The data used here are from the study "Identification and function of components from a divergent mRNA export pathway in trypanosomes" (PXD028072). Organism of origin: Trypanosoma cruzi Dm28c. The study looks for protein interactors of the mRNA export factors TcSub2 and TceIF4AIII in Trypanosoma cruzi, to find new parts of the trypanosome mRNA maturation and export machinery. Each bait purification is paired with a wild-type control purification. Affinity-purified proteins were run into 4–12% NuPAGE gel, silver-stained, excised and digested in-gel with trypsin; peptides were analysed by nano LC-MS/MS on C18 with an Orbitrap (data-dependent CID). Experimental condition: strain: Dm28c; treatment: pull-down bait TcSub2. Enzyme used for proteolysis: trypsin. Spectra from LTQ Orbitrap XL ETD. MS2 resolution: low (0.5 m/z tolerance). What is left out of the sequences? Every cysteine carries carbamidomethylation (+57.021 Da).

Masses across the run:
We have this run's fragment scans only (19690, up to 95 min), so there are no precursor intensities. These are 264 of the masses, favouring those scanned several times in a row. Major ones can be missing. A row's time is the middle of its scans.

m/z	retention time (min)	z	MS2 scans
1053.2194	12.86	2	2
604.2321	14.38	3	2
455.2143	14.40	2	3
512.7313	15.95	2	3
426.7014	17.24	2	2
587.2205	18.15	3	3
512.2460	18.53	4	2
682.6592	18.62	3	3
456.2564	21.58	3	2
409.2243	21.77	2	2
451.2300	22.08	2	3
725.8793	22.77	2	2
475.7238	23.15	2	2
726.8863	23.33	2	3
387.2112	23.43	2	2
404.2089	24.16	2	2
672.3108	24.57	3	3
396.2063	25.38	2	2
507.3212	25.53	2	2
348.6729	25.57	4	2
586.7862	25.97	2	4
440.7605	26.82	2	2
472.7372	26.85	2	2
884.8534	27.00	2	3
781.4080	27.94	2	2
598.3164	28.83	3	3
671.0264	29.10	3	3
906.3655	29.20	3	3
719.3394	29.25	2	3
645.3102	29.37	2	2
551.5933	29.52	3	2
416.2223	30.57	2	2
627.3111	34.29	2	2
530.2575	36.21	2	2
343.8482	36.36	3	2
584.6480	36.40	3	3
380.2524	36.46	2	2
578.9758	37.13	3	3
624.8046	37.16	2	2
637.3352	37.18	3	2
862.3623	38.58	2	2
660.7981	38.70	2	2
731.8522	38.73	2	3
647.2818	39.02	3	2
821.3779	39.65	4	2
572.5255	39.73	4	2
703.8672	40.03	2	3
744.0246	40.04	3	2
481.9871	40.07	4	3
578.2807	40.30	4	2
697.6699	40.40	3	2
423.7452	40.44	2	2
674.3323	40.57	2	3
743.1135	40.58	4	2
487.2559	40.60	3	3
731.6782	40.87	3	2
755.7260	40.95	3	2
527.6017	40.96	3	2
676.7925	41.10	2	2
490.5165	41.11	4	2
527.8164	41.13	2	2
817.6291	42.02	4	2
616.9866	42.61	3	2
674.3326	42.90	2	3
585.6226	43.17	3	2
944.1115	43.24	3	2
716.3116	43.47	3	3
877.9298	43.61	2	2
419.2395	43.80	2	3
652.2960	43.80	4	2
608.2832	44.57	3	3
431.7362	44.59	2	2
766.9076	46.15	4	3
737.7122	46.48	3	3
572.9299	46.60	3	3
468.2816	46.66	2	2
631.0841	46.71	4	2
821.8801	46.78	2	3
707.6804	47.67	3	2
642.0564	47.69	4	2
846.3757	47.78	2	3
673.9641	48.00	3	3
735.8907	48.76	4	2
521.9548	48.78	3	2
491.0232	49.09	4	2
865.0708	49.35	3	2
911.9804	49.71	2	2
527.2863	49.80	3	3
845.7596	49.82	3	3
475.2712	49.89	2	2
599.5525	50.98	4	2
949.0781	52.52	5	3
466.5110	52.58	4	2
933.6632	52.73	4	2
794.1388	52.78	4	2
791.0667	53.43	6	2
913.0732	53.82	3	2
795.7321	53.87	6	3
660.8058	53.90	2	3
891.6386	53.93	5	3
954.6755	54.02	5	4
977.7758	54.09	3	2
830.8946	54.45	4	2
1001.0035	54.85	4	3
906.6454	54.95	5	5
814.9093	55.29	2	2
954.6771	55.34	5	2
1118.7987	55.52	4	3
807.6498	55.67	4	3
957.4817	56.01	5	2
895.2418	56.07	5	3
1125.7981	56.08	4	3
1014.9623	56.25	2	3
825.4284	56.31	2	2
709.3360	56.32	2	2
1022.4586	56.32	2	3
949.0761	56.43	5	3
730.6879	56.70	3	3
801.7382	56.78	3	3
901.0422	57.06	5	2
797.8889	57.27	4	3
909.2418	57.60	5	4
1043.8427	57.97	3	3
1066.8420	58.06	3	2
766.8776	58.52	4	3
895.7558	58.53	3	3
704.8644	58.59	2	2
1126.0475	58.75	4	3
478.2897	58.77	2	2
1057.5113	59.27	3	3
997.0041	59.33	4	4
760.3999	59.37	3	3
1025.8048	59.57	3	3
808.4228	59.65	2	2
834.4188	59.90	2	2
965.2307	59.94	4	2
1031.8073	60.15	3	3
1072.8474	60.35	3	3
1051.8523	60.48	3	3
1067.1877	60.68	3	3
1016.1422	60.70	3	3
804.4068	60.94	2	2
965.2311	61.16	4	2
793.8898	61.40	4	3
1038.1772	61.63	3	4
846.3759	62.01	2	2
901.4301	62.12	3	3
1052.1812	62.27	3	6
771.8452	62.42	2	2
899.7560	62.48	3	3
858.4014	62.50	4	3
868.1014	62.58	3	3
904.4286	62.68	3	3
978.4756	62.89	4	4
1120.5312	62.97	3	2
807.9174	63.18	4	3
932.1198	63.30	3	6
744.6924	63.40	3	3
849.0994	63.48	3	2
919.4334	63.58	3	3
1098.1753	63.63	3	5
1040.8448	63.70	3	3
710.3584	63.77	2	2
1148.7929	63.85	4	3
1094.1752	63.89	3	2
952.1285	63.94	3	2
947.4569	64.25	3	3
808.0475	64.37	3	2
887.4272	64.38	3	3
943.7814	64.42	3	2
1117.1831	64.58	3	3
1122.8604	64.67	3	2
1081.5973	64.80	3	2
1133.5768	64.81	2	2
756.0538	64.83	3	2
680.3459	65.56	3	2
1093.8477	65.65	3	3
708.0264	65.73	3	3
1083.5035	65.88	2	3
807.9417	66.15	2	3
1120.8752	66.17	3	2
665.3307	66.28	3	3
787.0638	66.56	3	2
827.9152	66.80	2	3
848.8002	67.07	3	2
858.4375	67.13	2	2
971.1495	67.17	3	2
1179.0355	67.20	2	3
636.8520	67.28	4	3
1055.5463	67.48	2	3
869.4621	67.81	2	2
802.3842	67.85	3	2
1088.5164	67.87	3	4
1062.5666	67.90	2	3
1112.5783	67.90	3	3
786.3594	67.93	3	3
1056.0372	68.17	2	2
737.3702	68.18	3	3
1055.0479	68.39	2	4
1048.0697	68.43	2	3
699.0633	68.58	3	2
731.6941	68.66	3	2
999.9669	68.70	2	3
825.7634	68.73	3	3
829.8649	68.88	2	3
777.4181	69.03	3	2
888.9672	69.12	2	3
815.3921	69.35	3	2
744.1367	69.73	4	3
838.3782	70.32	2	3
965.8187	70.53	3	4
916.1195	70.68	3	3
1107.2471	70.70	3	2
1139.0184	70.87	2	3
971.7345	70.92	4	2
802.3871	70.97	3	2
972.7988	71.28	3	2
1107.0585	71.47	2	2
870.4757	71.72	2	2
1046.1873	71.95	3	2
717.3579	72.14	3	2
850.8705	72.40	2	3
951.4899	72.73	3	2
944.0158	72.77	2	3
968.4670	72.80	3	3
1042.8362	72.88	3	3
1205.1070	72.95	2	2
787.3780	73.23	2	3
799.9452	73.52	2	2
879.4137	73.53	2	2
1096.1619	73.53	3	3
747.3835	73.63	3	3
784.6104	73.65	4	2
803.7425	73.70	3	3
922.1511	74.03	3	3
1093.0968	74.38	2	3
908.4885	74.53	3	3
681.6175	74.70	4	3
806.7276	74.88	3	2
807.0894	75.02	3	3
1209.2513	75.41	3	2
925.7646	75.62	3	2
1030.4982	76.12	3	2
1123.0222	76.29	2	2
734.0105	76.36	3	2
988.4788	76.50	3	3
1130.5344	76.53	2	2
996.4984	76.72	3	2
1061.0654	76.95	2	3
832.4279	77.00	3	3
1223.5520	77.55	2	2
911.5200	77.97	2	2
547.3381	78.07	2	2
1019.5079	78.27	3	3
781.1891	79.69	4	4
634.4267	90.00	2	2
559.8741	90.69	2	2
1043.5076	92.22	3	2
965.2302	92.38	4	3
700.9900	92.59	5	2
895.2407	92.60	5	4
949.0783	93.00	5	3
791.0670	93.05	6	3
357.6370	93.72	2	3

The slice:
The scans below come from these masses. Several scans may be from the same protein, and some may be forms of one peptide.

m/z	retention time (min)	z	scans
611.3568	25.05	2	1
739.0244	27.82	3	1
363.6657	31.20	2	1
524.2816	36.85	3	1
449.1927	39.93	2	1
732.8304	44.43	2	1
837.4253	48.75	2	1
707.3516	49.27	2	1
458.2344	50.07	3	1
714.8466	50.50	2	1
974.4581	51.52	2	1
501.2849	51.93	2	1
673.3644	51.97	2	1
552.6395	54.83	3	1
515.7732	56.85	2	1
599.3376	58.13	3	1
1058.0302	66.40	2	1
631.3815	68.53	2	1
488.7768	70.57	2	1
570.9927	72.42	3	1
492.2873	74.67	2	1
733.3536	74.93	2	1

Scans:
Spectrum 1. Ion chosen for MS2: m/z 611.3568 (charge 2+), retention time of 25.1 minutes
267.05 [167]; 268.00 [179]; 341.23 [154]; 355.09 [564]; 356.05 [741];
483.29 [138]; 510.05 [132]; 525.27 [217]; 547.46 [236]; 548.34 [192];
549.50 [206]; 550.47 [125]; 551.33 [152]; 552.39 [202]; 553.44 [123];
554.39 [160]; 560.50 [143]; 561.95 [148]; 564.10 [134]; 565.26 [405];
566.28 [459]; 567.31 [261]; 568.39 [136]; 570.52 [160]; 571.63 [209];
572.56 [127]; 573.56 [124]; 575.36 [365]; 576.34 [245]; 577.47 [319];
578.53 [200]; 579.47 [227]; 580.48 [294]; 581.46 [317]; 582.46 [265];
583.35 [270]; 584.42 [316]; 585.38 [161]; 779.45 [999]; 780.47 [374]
Marked peaks: y10 2+ (554.39) | y5 (583.35) | y7 (779.45) | y7 isotope (780.47)
Candidate peptides:
#1 NSLKPVATVHR: 95%
Protein: Plasma membrane ATPase (C4B63_97g36, A0A2V2UT56)

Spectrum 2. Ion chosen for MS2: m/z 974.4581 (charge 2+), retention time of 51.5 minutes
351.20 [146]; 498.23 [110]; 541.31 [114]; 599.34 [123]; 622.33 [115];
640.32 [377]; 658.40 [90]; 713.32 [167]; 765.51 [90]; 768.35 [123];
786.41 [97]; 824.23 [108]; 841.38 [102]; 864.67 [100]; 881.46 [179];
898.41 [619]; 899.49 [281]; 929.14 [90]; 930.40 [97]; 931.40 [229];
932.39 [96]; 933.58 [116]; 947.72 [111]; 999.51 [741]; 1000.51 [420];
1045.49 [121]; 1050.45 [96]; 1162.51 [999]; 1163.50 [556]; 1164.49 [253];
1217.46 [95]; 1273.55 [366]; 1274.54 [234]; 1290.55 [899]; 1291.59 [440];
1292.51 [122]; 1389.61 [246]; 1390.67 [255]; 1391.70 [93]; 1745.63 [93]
Marked peaks: y3 (351.20) | y4 (498.23) | b6-H2O (541.31) | y5 (599.34) | b7-H2O (640.32) | b7 (658.40) | y6 (713.32) | y14-H2O 2+ (765.51) | b8-H2O (768.35) | b8 (786.41) | y7 (841.38) | y16 2+ or y8-NH3 (881.46) | y8 (898.41) | y8 isotope (899.49) | b9-H2O (931.40) | y9 (999.51) | y9 isotope (1000.51) | b10 (1050.45) | y10 (1162.51) | y10 isotope (1163.50) | b12-H2O (1217.46) | y11-NH3 (1273.55) | y11-NH3 isotope (1274.54) | y11 (1290.55) | y11 isotope (1291.59) | y12 (1389.61) | y12 isotope (1390.67)
Candidate peptides:
#1 GEVDGTVQYTGQNTFFGK: 99%
Protein: Plasma membrane ATPase (C4B63_97g36, A0A2V2UT56)

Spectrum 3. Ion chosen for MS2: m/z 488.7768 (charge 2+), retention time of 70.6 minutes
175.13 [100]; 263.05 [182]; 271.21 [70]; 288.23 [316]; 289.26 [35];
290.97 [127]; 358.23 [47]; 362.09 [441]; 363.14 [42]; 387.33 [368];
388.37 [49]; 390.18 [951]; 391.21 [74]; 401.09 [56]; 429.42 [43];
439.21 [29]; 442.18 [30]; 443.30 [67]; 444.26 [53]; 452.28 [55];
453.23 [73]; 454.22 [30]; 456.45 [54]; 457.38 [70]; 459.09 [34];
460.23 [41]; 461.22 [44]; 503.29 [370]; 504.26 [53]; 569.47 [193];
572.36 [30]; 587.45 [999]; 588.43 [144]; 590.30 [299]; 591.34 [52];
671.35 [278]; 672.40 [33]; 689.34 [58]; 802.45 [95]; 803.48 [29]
Marked peaks: y1 (175.13) | y2-NH3 (271.21) | y2 (288.23) | a3 (362.09) | y3 (387.33) | y3 isotope (388.37) | b3 (390.18) | b3 isotope (391.21) | y4-NH3 (457.38) | b4 (503.29) | b4 isotope (504.26) | y5-H2O (569.47) | b5-H2O (572.36) | y5 (587.45) | y5 isotope (588.43) | b5 (590.30) | b5 isotope (591.34) | b6-H2O (671.35) | b6-H2O isotope (672.40) | b6 (689.34) | b7 (802.45) | b7 isotope (803.48)
Candidate peptides:
#1 [Acetyl]-FAELSVLR: 90%
Protein: Aldehyde dehydrogenase (TCDM_01424, V5DQM2)

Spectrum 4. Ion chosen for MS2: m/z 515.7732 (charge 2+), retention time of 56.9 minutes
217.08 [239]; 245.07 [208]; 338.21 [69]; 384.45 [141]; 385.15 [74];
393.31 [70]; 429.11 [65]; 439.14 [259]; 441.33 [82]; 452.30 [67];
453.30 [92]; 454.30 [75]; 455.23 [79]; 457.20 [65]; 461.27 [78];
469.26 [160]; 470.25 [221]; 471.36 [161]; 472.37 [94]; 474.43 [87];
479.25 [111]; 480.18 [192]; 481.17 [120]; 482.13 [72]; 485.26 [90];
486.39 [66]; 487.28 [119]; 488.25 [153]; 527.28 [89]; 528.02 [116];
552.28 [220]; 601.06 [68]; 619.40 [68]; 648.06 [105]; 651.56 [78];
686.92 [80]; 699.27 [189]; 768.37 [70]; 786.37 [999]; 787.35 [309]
Marked peaks: a2 (217.08) | b2 (245.07) | y2 (338.21) | y3 (439.14) | b4-H2O (461.27) | b4 (479.25) | y4 (552.28) | y5 (699.27) | y6-H2O (768.37) | y6 (786.37) | y6 isotope (787.35)
Candidate peptides:
#1 MLSFLTYR: 99%
Protein: Plasma membrane ATPase (C4B63_97g36, A0A2V2UT56)

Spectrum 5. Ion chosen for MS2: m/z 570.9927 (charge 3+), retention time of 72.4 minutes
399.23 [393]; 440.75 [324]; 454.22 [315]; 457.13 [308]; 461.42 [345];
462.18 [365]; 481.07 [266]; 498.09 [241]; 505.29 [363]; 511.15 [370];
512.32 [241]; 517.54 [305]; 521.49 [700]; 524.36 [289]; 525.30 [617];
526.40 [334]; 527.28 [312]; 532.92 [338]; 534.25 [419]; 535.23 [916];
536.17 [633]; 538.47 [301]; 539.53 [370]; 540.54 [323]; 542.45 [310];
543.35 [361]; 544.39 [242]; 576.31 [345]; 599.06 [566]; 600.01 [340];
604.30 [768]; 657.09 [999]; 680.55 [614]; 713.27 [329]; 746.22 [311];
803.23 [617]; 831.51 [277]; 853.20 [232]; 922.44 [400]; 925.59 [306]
Marked peaks: b4 (399.23) | b9 2+ (440.75) | y5 (505.29) | y6 (604.30) | y14 2+ (657.09) | y9 (831.51)
Candidate peptides:
#1 ADVLPISLAGAVVDAATK: 90%
Protein: Sister chromatid cohesion protein (TCDM_00682, V5C1B1)

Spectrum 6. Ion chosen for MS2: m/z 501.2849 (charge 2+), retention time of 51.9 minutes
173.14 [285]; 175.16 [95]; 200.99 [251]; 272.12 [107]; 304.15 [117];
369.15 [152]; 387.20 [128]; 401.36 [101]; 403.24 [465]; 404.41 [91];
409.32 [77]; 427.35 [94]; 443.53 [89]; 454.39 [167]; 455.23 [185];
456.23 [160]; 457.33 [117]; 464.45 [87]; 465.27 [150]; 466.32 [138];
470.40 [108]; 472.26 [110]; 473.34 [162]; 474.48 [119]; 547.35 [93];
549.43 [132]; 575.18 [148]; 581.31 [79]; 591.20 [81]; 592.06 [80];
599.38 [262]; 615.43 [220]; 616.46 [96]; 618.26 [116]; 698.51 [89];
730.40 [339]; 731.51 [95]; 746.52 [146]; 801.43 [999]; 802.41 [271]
Marked peaks: a2 (173.14) | y1 (175.16) | b2 (200.99) | b3 (272.12) | y2 (304.15) | b4-H2O (369.15) | b4 (387.20) | y7 2+ (401.36) | y3 (403.24) | y3 isotope (404.41) | a5 (472.26) | b6-H2O (581.31) | b6 (599.38) | y5 (615.43) | y5 isotope (616.46) | b7 (698.51) | y6 (730.40) | y6 isotope (731.51) | y7 (801.43) | y7 isotope (802.41)
Candidate peptides:
#1 SLADLVVER: 99%
Protein: AAA ATPase (TCDM_05753, V5BI42)

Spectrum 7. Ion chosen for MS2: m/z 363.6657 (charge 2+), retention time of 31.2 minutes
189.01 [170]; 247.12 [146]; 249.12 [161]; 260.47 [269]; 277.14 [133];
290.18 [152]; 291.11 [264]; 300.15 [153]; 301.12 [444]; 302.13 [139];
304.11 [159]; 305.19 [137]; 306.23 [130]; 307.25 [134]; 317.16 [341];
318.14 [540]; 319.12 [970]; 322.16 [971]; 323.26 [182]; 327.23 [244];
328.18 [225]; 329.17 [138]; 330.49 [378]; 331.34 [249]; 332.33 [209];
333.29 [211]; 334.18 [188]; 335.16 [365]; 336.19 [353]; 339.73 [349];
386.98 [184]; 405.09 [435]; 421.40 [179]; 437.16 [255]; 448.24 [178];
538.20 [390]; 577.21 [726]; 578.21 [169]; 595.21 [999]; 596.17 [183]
Marked peaks: no ion series assigned
Candidate peptides: unassigned

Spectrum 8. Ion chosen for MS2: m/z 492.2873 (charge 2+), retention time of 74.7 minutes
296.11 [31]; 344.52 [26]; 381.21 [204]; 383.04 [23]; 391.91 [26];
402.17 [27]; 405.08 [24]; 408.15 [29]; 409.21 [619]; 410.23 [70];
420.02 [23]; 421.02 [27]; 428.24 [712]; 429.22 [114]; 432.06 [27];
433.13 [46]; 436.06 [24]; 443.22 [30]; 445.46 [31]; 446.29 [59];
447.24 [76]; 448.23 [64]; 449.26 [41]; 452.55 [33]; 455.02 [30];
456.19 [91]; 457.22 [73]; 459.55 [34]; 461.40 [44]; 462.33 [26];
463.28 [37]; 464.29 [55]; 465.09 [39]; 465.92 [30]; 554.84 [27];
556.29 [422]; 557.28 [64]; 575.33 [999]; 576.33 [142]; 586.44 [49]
Marked peaks: no ion series assigned
Candidate peptides: unassigned

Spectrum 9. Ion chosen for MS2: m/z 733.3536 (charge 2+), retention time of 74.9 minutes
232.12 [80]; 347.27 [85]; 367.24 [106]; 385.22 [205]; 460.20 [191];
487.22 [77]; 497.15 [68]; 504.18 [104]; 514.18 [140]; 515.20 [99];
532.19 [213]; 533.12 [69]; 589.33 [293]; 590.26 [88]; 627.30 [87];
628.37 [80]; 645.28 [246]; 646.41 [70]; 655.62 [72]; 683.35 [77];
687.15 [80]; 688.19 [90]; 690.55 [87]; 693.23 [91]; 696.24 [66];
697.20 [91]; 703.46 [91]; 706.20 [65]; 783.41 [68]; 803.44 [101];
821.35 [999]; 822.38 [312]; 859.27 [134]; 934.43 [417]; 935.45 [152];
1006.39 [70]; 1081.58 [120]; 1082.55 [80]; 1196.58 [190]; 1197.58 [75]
Marked peaks: y2 (232.12) | y3 (347.27) | b3-H2O (367.24) | b3 (385.22) | y4 (460.20) | a4 (504.18) | b4-H2O (514.18) | b4 (532.19) | b4 isotope (533.12) | y5 (589.33) | y5 isotope (590.26) | b5-H2O (627.30) | b5 (645.28) | b5 isotope (646.41) | y7-H2O (803.44) | y7 (821.35) | y7 isotope (822.38) | y8 (934.43) | y8 isotope (935.45) | b8 (1006.39) | y9 (1081.58) | y9 isotope (1082.55) | y10 (1196.58) | y10 isotope (1197.58)
Candidate peptides:
#1 [Acetyl]-LNDFLTMELDGR: 75%
#2 something else: 25%
Protein: Putative retrotransposon hot spot (RHS) protein (C4B63_119g39, A0A2V2UW94), if the peptide is right

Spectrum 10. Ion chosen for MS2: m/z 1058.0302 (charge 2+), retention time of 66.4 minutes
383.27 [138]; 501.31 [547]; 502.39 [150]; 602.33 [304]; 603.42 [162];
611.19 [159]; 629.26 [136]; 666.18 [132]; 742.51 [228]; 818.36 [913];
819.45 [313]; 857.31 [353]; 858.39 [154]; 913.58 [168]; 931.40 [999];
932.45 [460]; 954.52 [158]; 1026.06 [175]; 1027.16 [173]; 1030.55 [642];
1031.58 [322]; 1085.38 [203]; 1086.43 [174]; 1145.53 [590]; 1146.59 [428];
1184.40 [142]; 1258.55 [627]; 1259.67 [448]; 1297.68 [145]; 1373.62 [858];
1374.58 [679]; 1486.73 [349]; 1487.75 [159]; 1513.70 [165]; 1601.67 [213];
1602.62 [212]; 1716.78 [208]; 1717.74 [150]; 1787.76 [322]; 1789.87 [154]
Marked peaks: y5 (501.31) | y5 isotope (502.39) | y6 (602.33) | b6-H2O (611.19) | b6 (629.26) | y8 (818.36) | y8 isotope (819.45) | b8 (857.31) | b8 isotope (858.39) | y9 (931.40) | y9 isotope (932.45) | y10 (1030.55) | y10 isotope (1031.58) | b10 (1085.38) | b10 isotope (1086.43) | y11 (1145.53) | y11 isotope (1146.59) | b11 (1184.40) | y12 (1258.55) | y12 isotope (1259.67) | b12 (1297.68) | y13 (1373.62) | y13 isotope (1374.58) | y14 (1486.73) | y14 isotope (1487.75) | b14 (1513.70) | y15 (1601.67) | y15 isotope (1602.62) | y16 (1716.78) | y16 isotope (1717.74) | y17 (1787.76)
Candidate peptides:
#1 MPVADDIDLDVLSETPVSAK: 99%
Protein: AAA ATPase (TCDM_05753, V5BI42)

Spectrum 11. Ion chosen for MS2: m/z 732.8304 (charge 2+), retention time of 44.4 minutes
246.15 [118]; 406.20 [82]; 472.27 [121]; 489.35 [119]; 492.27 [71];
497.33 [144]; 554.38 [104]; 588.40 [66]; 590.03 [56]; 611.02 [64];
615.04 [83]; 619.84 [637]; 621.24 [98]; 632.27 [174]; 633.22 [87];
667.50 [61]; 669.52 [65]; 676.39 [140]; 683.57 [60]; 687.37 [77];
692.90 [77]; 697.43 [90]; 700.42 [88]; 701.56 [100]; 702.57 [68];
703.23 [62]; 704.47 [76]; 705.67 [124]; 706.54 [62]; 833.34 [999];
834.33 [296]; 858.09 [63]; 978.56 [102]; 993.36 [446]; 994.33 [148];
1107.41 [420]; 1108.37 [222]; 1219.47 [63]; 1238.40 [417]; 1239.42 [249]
Marked peaks: y2 (246.15) | b4 (472.27) | y4 (492.27) | y8 2+ (497.33) | y9 2+ (554.38) | y10 2+ (619.84) | y5 (621.24) | b5 (632.27) | b5 isotope (633.22) | y11 2+ (676.39) | y7 (833.34) | y7 isotope (834.33) | y8 (993.36) | y8 isotope (994.33) | y9 (1107.41) | y9 isotope (1108.37) | b10 (1219.47) | y10 (1238.40) | y10 isotope (1239.42)
Candidate peptides:
#1 IIMNCPDEMDVK: 95%
Protein: Putative retrotransposon hot spot (RHS) protein (C4B63_119g39, A0A2V2UW94)

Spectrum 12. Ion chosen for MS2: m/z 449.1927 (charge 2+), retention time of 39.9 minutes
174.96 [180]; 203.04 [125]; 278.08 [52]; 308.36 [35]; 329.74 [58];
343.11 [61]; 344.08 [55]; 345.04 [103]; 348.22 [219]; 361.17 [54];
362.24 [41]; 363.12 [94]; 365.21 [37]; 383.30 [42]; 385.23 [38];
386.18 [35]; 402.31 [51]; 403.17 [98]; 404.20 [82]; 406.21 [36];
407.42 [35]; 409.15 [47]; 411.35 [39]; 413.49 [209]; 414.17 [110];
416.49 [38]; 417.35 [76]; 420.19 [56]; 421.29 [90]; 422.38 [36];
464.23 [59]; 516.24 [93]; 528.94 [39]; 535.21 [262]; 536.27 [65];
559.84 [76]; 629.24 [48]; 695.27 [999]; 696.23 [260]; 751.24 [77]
Marked peaks: a2 (174.96) | b2 (203.04) | y2 (278.08) | b3-H2O (345.04) | y5 2+ (348.22) | b3 (363.12) | y6 2+ (414.17) | y3 (464.23) | y4 (535.21) | y4 isotope (536.27) | y5 (695.27) | y5 isotope (696.23) | b6 (751.24)
Candidate peptides:
#1 AMCAWMK: 99%
Protein: Putative retrotransposon hot spot (RHS) protein (C4B63_119g39, A0A2V2UW94)

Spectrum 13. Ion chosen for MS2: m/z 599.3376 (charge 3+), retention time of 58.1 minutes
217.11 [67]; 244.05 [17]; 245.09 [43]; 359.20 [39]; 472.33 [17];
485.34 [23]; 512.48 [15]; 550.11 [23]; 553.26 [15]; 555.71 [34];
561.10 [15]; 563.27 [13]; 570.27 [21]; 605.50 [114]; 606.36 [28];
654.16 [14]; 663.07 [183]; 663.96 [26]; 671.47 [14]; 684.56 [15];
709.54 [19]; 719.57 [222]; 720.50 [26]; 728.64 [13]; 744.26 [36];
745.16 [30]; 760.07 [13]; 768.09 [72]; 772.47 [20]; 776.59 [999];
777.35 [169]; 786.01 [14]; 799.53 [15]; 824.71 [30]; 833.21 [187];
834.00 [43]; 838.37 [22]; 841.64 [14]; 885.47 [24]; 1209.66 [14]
Marked peaks: a2 (217.11) | b2 (245.09) | b3 (359.20) | y4 (485.34) | y15 3+ (555.71) | b5-NH3 (570.27) | y11 2+ (605.50) | y12 2+ (663.07) | y13 2+ (719.57) | y7 (772.47) | y14 2+ (776.59) | y15 2+ (833.21) | y8 (885.47)
Candidate peptides:
#1 MLNLDPNILTADKLPK: 99%
Protein: Plasma membrane ATPase (C4B63_97g36, A0A2V2UT56)

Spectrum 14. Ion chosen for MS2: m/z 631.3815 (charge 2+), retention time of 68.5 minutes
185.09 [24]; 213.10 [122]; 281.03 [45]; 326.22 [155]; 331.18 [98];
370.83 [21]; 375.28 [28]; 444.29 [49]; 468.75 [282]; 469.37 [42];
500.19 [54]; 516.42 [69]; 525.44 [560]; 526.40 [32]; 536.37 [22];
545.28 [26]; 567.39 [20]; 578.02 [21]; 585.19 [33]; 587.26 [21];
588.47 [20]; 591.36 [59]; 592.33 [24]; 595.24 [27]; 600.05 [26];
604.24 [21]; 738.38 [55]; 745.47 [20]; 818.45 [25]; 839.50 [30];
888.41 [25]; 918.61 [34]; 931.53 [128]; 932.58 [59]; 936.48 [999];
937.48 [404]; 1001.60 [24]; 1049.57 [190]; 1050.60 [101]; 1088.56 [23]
Marked peaks: a2 (185.09) | b2 (213.10) | b3 (326.22) | y3 (331.18) | y4 (444.29) | y8 2+ (468.75) | y9 2+ (525.44) | y5 (591.36) | y5 isotope (592.33) | y6 (738.38) | b7 (818.45) | y7 (839.50) | y8-H2O (918.61) | b8 (931.53) | b8 isotope (932.58) | y8 (936.48) | y8 isotope (937.48) | y9 (1049.57) | y9 isotope (1050.60)
Candidate peptides:
#1 VLLPTFFIPSK: 99%
Protein: Sister chromatid cohesion protein (TCDM_00682, V5C1B1)

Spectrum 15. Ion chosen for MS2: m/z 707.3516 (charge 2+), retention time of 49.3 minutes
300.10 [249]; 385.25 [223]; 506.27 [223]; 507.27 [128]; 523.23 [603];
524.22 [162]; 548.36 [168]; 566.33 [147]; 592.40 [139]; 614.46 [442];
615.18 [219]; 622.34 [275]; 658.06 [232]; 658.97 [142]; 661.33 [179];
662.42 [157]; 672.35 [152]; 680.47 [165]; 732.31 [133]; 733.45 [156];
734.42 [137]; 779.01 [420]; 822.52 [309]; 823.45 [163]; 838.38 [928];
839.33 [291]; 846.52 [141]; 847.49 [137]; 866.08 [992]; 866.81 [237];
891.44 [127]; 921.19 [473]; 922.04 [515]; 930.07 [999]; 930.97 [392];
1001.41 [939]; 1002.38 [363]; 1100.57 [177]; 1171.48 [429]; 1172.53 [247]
Marked peaks: b3 (300.10) | a4 (385.25) | y4-NH3 (506.27) | y4 (523.23) | y4 isotope (524.22) | a5 (548.36) | y5 (622.34) | y7 (838.38) | y7 isotope (839.33) | b8 (891.44) | y8 (1001.41) | y8 isotope (1002.38) | y10 (1171.48) | y10 isotope (1172.53)
Candidate peptides:
#1 LEGLYESVYNAR: 98%
Protein: Putative retrotransposon hot spot (RHS) protein (C4B63_119g39, A0A2V2UW94)

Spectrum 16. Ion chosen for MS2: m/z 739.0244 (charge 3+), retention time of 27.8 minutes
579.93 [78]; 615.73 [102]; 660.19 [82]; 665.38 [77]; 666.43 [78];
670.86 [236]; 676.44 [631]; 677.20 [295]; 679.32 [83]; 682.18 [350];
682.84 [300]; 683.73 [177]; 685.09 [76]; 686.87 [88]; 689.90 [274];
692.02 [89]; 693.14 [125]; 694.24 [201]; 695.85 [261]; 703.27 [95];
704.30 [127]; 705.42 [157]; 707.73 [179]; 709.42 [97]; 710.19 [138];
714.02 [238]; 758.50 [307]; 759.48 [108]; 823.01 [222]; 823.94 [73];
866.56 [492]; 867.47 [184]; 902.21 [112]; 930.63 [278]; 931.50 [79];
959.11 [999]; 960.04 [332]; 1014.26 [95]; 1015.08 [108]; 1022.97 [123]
Marked peaks: y11 2+ (579.93) | y15 2+ (758.50) | y16 2+ (823.01) | y17 2+ (866.56) | y18 2+ (902.21) | y19 2+ (930.63) | y20 2+ (959.11) | y21 2+ (1022.97)
Candidate peptides:
#1 AVQGGASEGQTANEHTTSAASLK: 99%
Protein: RanBP2-type domain-containing protein (TCDM_02967, V5DLD2)

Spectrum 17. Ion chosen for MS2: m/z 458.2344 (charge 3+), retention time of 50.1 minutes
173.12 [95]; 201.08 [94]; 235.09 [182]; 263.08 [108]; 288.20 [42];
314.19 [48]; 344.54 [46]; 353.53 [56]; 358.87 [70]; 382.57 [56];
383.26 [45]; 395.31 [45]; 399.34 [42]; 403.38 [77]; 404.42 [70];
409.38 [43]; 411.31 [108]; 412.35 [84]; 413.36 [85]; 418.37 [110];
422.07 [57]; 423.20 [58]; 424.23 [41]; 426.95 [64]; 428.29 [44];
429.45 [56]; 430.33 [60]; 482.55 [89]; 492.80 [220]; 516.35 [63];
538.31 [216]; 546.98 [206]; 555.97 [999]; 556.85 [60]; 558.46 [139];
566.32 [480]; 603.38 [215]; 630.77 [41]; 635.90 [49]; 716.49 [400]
Marked peaks: a2 (235.09) | b2 (263.08) | y2 (288.20) | b7 2+ or y7 2+ (418.37) | y8 2+ (482.55) | y4 or b4 (538.31) | y9-H2O 2+ (546.98) | y9 2+ (555.97)
Candidate peptides:
#1 DFFKEPASYIR: 99%
Protein: Putative retrotransposon hot spot (RHS) protein (C4B63_119g39, A0A2V2UW94)

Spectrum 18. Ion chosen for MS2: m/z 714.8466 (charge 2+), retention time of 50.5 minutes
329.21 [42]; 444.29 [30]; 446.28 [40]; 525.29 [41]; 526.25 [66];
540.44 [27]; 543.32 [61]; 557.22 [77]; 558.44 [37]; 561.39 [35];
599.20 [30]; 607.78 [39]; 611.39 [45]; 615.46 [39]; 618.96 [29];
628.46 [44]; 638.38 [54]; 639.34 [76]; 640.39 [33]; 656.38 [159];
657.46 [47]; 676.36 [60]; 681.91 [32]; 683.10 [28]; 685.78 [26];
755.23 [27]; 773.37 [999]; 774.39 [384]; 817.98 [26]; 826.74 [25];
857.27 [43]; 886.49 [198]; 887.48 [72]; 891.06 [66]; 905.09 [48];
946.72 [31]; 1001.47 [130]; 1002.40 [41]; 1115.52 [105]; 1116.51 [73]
Marked peaks: y4 (446.28) | b5-H2O (525.29) | b5-NH3 (526.25) | y5 (561.39) | y11 2+ (607.78) | b6-H2O (638.38) | b6-NH3 (639.34) | b6-NH3 isotope (640.39) | b6 (656.38) | b6 isotope (657.46) | y6 (676.36) | y7 (773.37) | y7 isotope (774.39) | y8 (886.49) | y8 isotope (887.48) | y9 (1001.47) | y9 isotope (1002.40) | y10 (1115.52) | y10 isotope (1116.51)
Candidate peptides:
#1 VDVNDLPDDLGEK: 99%
Protein: Plasma membrane ATPase (C4B63_97g36, A0A2V2UT56)

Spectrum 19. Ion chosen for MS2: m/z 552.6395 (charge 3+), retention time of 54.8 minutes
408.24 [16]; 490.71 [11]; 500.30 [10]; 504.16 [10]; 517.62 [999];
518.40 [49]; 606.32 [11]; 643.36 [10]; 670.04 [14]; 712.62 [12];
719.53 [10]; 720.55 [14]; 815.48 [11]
Marked peaks: no ion series assigned
Candidate peptides: unassigned

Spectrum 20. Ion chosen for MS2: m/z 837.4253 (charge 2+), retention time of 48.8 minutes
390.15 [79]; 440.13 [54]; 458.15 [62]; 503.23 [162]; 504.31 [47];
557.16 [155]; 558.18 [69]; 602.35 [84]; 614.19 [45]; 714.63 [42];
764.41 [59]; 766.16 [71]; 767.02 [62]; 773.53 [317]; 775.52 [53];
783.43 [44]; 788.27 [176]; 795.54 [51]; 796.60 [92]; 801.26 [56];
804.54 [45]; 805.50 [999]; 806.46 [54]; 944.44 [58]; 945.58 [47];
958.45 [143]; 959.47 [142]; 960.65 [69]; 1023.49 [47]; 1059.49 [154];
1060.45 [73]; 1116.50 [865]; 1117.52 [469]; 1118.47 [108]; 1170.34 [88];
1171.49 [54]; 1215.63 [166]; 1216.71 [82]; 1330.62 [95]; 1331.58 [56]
Marked peaks: y4 (390.15) | b5-H2O (440.13) | b5 (458.15) | y5 (503.23) | y5 isotope (504.31) | b6 (557.16) | b6 isotope (558.18) | y6 (602.35) | b7 (614.19) | y16 2+ (801.26) | y9 (944.44) | b10 (958.45) | y10 (1059.49) | y10 isotope (1060.45) | y11 (1116.50) | y11 isotope (1117.52) | b12 (1170.34) | b12 isotope (1171.49) | y12 (1215.63) | y12 isotope (1216.71) | y13 (1330.62) | y13 isotope (1331.58)
Candidate peptides:
#1 AAEADVGDDNLVLTAAK via the M+1 peak: 99%
Protein: Sister chromatid cohesion protein (TCDM_00682, V5C1B1)

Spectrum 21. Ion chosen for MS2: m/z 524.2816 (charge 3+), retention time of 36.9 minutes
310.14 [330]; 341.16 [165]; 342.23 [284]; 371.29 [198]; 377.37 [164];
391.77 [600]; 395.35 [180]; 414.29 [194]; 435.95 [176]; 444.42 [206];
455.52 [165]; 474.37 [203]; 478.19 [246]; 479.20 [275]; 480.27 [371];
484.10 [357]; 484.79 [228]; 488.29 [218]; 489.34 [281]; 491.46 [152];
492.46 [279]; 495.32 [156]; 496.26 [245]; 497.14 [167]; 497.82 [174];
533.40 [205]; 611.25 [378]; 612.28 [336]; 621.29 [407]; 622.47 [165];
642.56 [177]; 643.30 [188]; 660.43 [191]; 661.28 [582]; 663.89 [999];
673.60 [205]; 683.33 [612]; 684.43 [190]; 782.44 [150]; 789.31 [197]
Marked peaks: b7 2+ (342.23) | b8 2+ (391.77) | y8 2+ (395.35) | y10 2+ (480.27) | b10 2+ (484.10) | y7-H2O (643.30) | y7 (661.28) | b7 (683.33) | b7 isotope (684.43) | b8 (782.44) | y8 (789.31)
Candidate peptides:
#1 RADVGIAVQGATDAAR: 90%
Protein: Plasma membrane ATPase (C4B63_97g36, A0A2V2UT56)

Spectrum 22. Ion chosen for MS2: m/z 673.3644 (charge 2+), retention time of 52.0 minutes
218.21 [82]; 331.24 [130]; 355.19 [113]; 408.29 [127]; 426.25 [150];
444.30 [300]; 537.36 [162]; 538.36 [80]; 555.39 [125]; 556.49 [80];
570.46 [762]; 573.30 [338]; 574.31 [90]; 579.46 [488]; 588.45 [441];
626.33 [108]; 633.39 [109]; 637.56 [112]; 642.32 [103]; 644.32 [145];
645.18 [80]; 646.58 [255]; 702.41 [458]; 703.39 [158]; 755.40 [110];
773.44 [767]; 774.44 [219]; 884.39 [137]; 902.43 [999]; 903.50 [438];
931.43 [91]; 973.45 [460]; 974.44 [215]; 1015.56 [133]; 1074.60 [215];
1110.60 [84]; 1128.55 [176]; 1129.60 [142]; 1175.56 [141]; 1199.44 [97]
Marked peaks: y2 (218.21) | y3 (331.24) | b4-H2O (355.19) | b5-H2O (426.25) | y4 (444.30) | y5-H2O (555.39) | b6 or y5 (573.30) | y11-H2O 2+ (579.46) | y11 2+ (588.45) | b7-H2O (626.33) | b7 (644.32) | b7 isotope (645.18) | y6 (702.41) | y6 isotope (703.39) | b8-H2O or y7-H2O (755.40) | y7 (773.44) | y7 isotope (774.44) | b9-H2O (884.39) | y8 or b9 (902.43) | y9 (973.45) | y9 isotope (974.44) | b10 (1015.56) | y10 (1074.60) | b11-H2O (1110.60) | b11 (1128.55) | b11 isotope (1129.60) | y11 (1175.56)
Candidate peptides:
#1 GLTTAEAEELLAK: 99%
Protein: Plasma membrane ATPase (C4B63_97g36, A0A2V2UT56)

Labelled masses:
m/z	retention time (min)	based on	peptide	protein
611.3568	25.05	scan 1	NSLKPVATVHR	Plasma membrane ATPase (A0A2V2UT56)
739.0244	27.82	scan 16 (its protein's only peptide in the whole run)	AVQGGASEGQTANEHTTSAASLK	RanBP2-type domain-containing protein (V5DLD2) (rests on one peptide)
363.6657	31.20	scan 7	unknown	-
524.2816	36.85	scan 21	RADVGIAVQGATDAAR	Plasma membrane ATPase (A0A2V2UT56)
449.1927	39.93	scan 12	AMCAWMK	Putative retrotransposon hot spot (RHS) protein (A0A2V2UW94)
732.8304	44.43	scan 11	IIMNCPDEMDVK	Putative retrotransposon hot spot (RHS) protein (A0A2V2UW94)
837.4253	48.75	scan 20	AAEADVGDDNLVLTAAK via the M+1 peak	Sister chromatid cohesion protein (V5C1B1)
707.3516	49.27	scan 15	LEGLYESVYNAR	Putative retrotransposon hot spot (RHS) protein (A0A2V2UW94)
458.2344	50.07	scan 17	DFFKEPASYIR	Putative retrotransposon hot spot (RHS) protein (A0A2V2UW94)
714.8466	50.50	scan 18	VDVNDLPDDLGEK	Plasma membrane ATPase (A0A2V2UT56)
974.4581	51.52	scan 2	GEVDGTVQYTGQNTFFGK	Plasma membrane ATPase (A0A2V2UT56)
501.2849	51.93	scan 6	SLADLVVER	AAA ATPase (V5BI42)
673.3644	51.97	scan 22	GLTTAEAEELLAK	Plasma membrane ATPase (A0A2V2UT56)
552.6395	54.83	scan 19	unknown	-
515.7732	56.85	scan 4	MLSFLTYR	Plasma membrane ATPase (A0A2V2UT56)
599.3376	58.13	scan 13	MLNLDPNILTADKLPK	Plasma membrane ATPase (A0A2V2UT56)
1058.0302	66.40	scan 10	MPVADDIDLDVLSETPVSAK	AAA ATPase (V5BI42)
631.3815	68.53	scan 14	VLLPTFFIPSK	Sister chromatid cohesion protein (V5C1B1)
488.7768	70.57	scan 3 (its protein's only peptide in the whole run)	[Acetyl]-FAELSVLR	Aldehyde dehydrogenase (V5DQM2) (rests on one peptide)
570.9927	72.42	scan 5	ADVLPISLAGAVVDAATK	Sister chromatid cohesion protein (V5C1B1)
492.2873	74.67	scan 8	unknown	-
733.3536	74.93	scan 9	[Acetyl]-LNDFLTMELDGR (uncertain)	Putative retrotransposon hot spot (RHS) protein (A0A2V2UW94), if the peptide is right

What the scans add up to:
- Scans 1, 2, 4, 13, 18, 21 and 22: 7 peptides of Plasma membrane ATPase (C4B63_97g36, A0A2V2UT56). These scans cover residues 57-69, 144-154, 222-239, 534-562, 610-625 and 654-661 of its 925 residues.
- Scans 5, 14 and 20: 3 peptides of Sister chromatid cohesion protein (TCDM_00682, V5C1B1). These scans cover residues 973-990, 1248-1258 and 1306-1322 of its 1406 residues.
- Scans 6 and 10: 2 peptides of AAA ATPase (TCDM_05753, V5BI42). These scans cover residues 963-971 and 1145-1164 of its 1214 residues.
- Scans 11, 12, 15 and 17: 4 peptides of Putative retrotransposon hot spot (RHS) protein (C4B63_119g39, A0A2V2UW94). These scans cover residues 242-252, 335-346 and 577-595 of its 909 residues. Scan 9 may belong here too.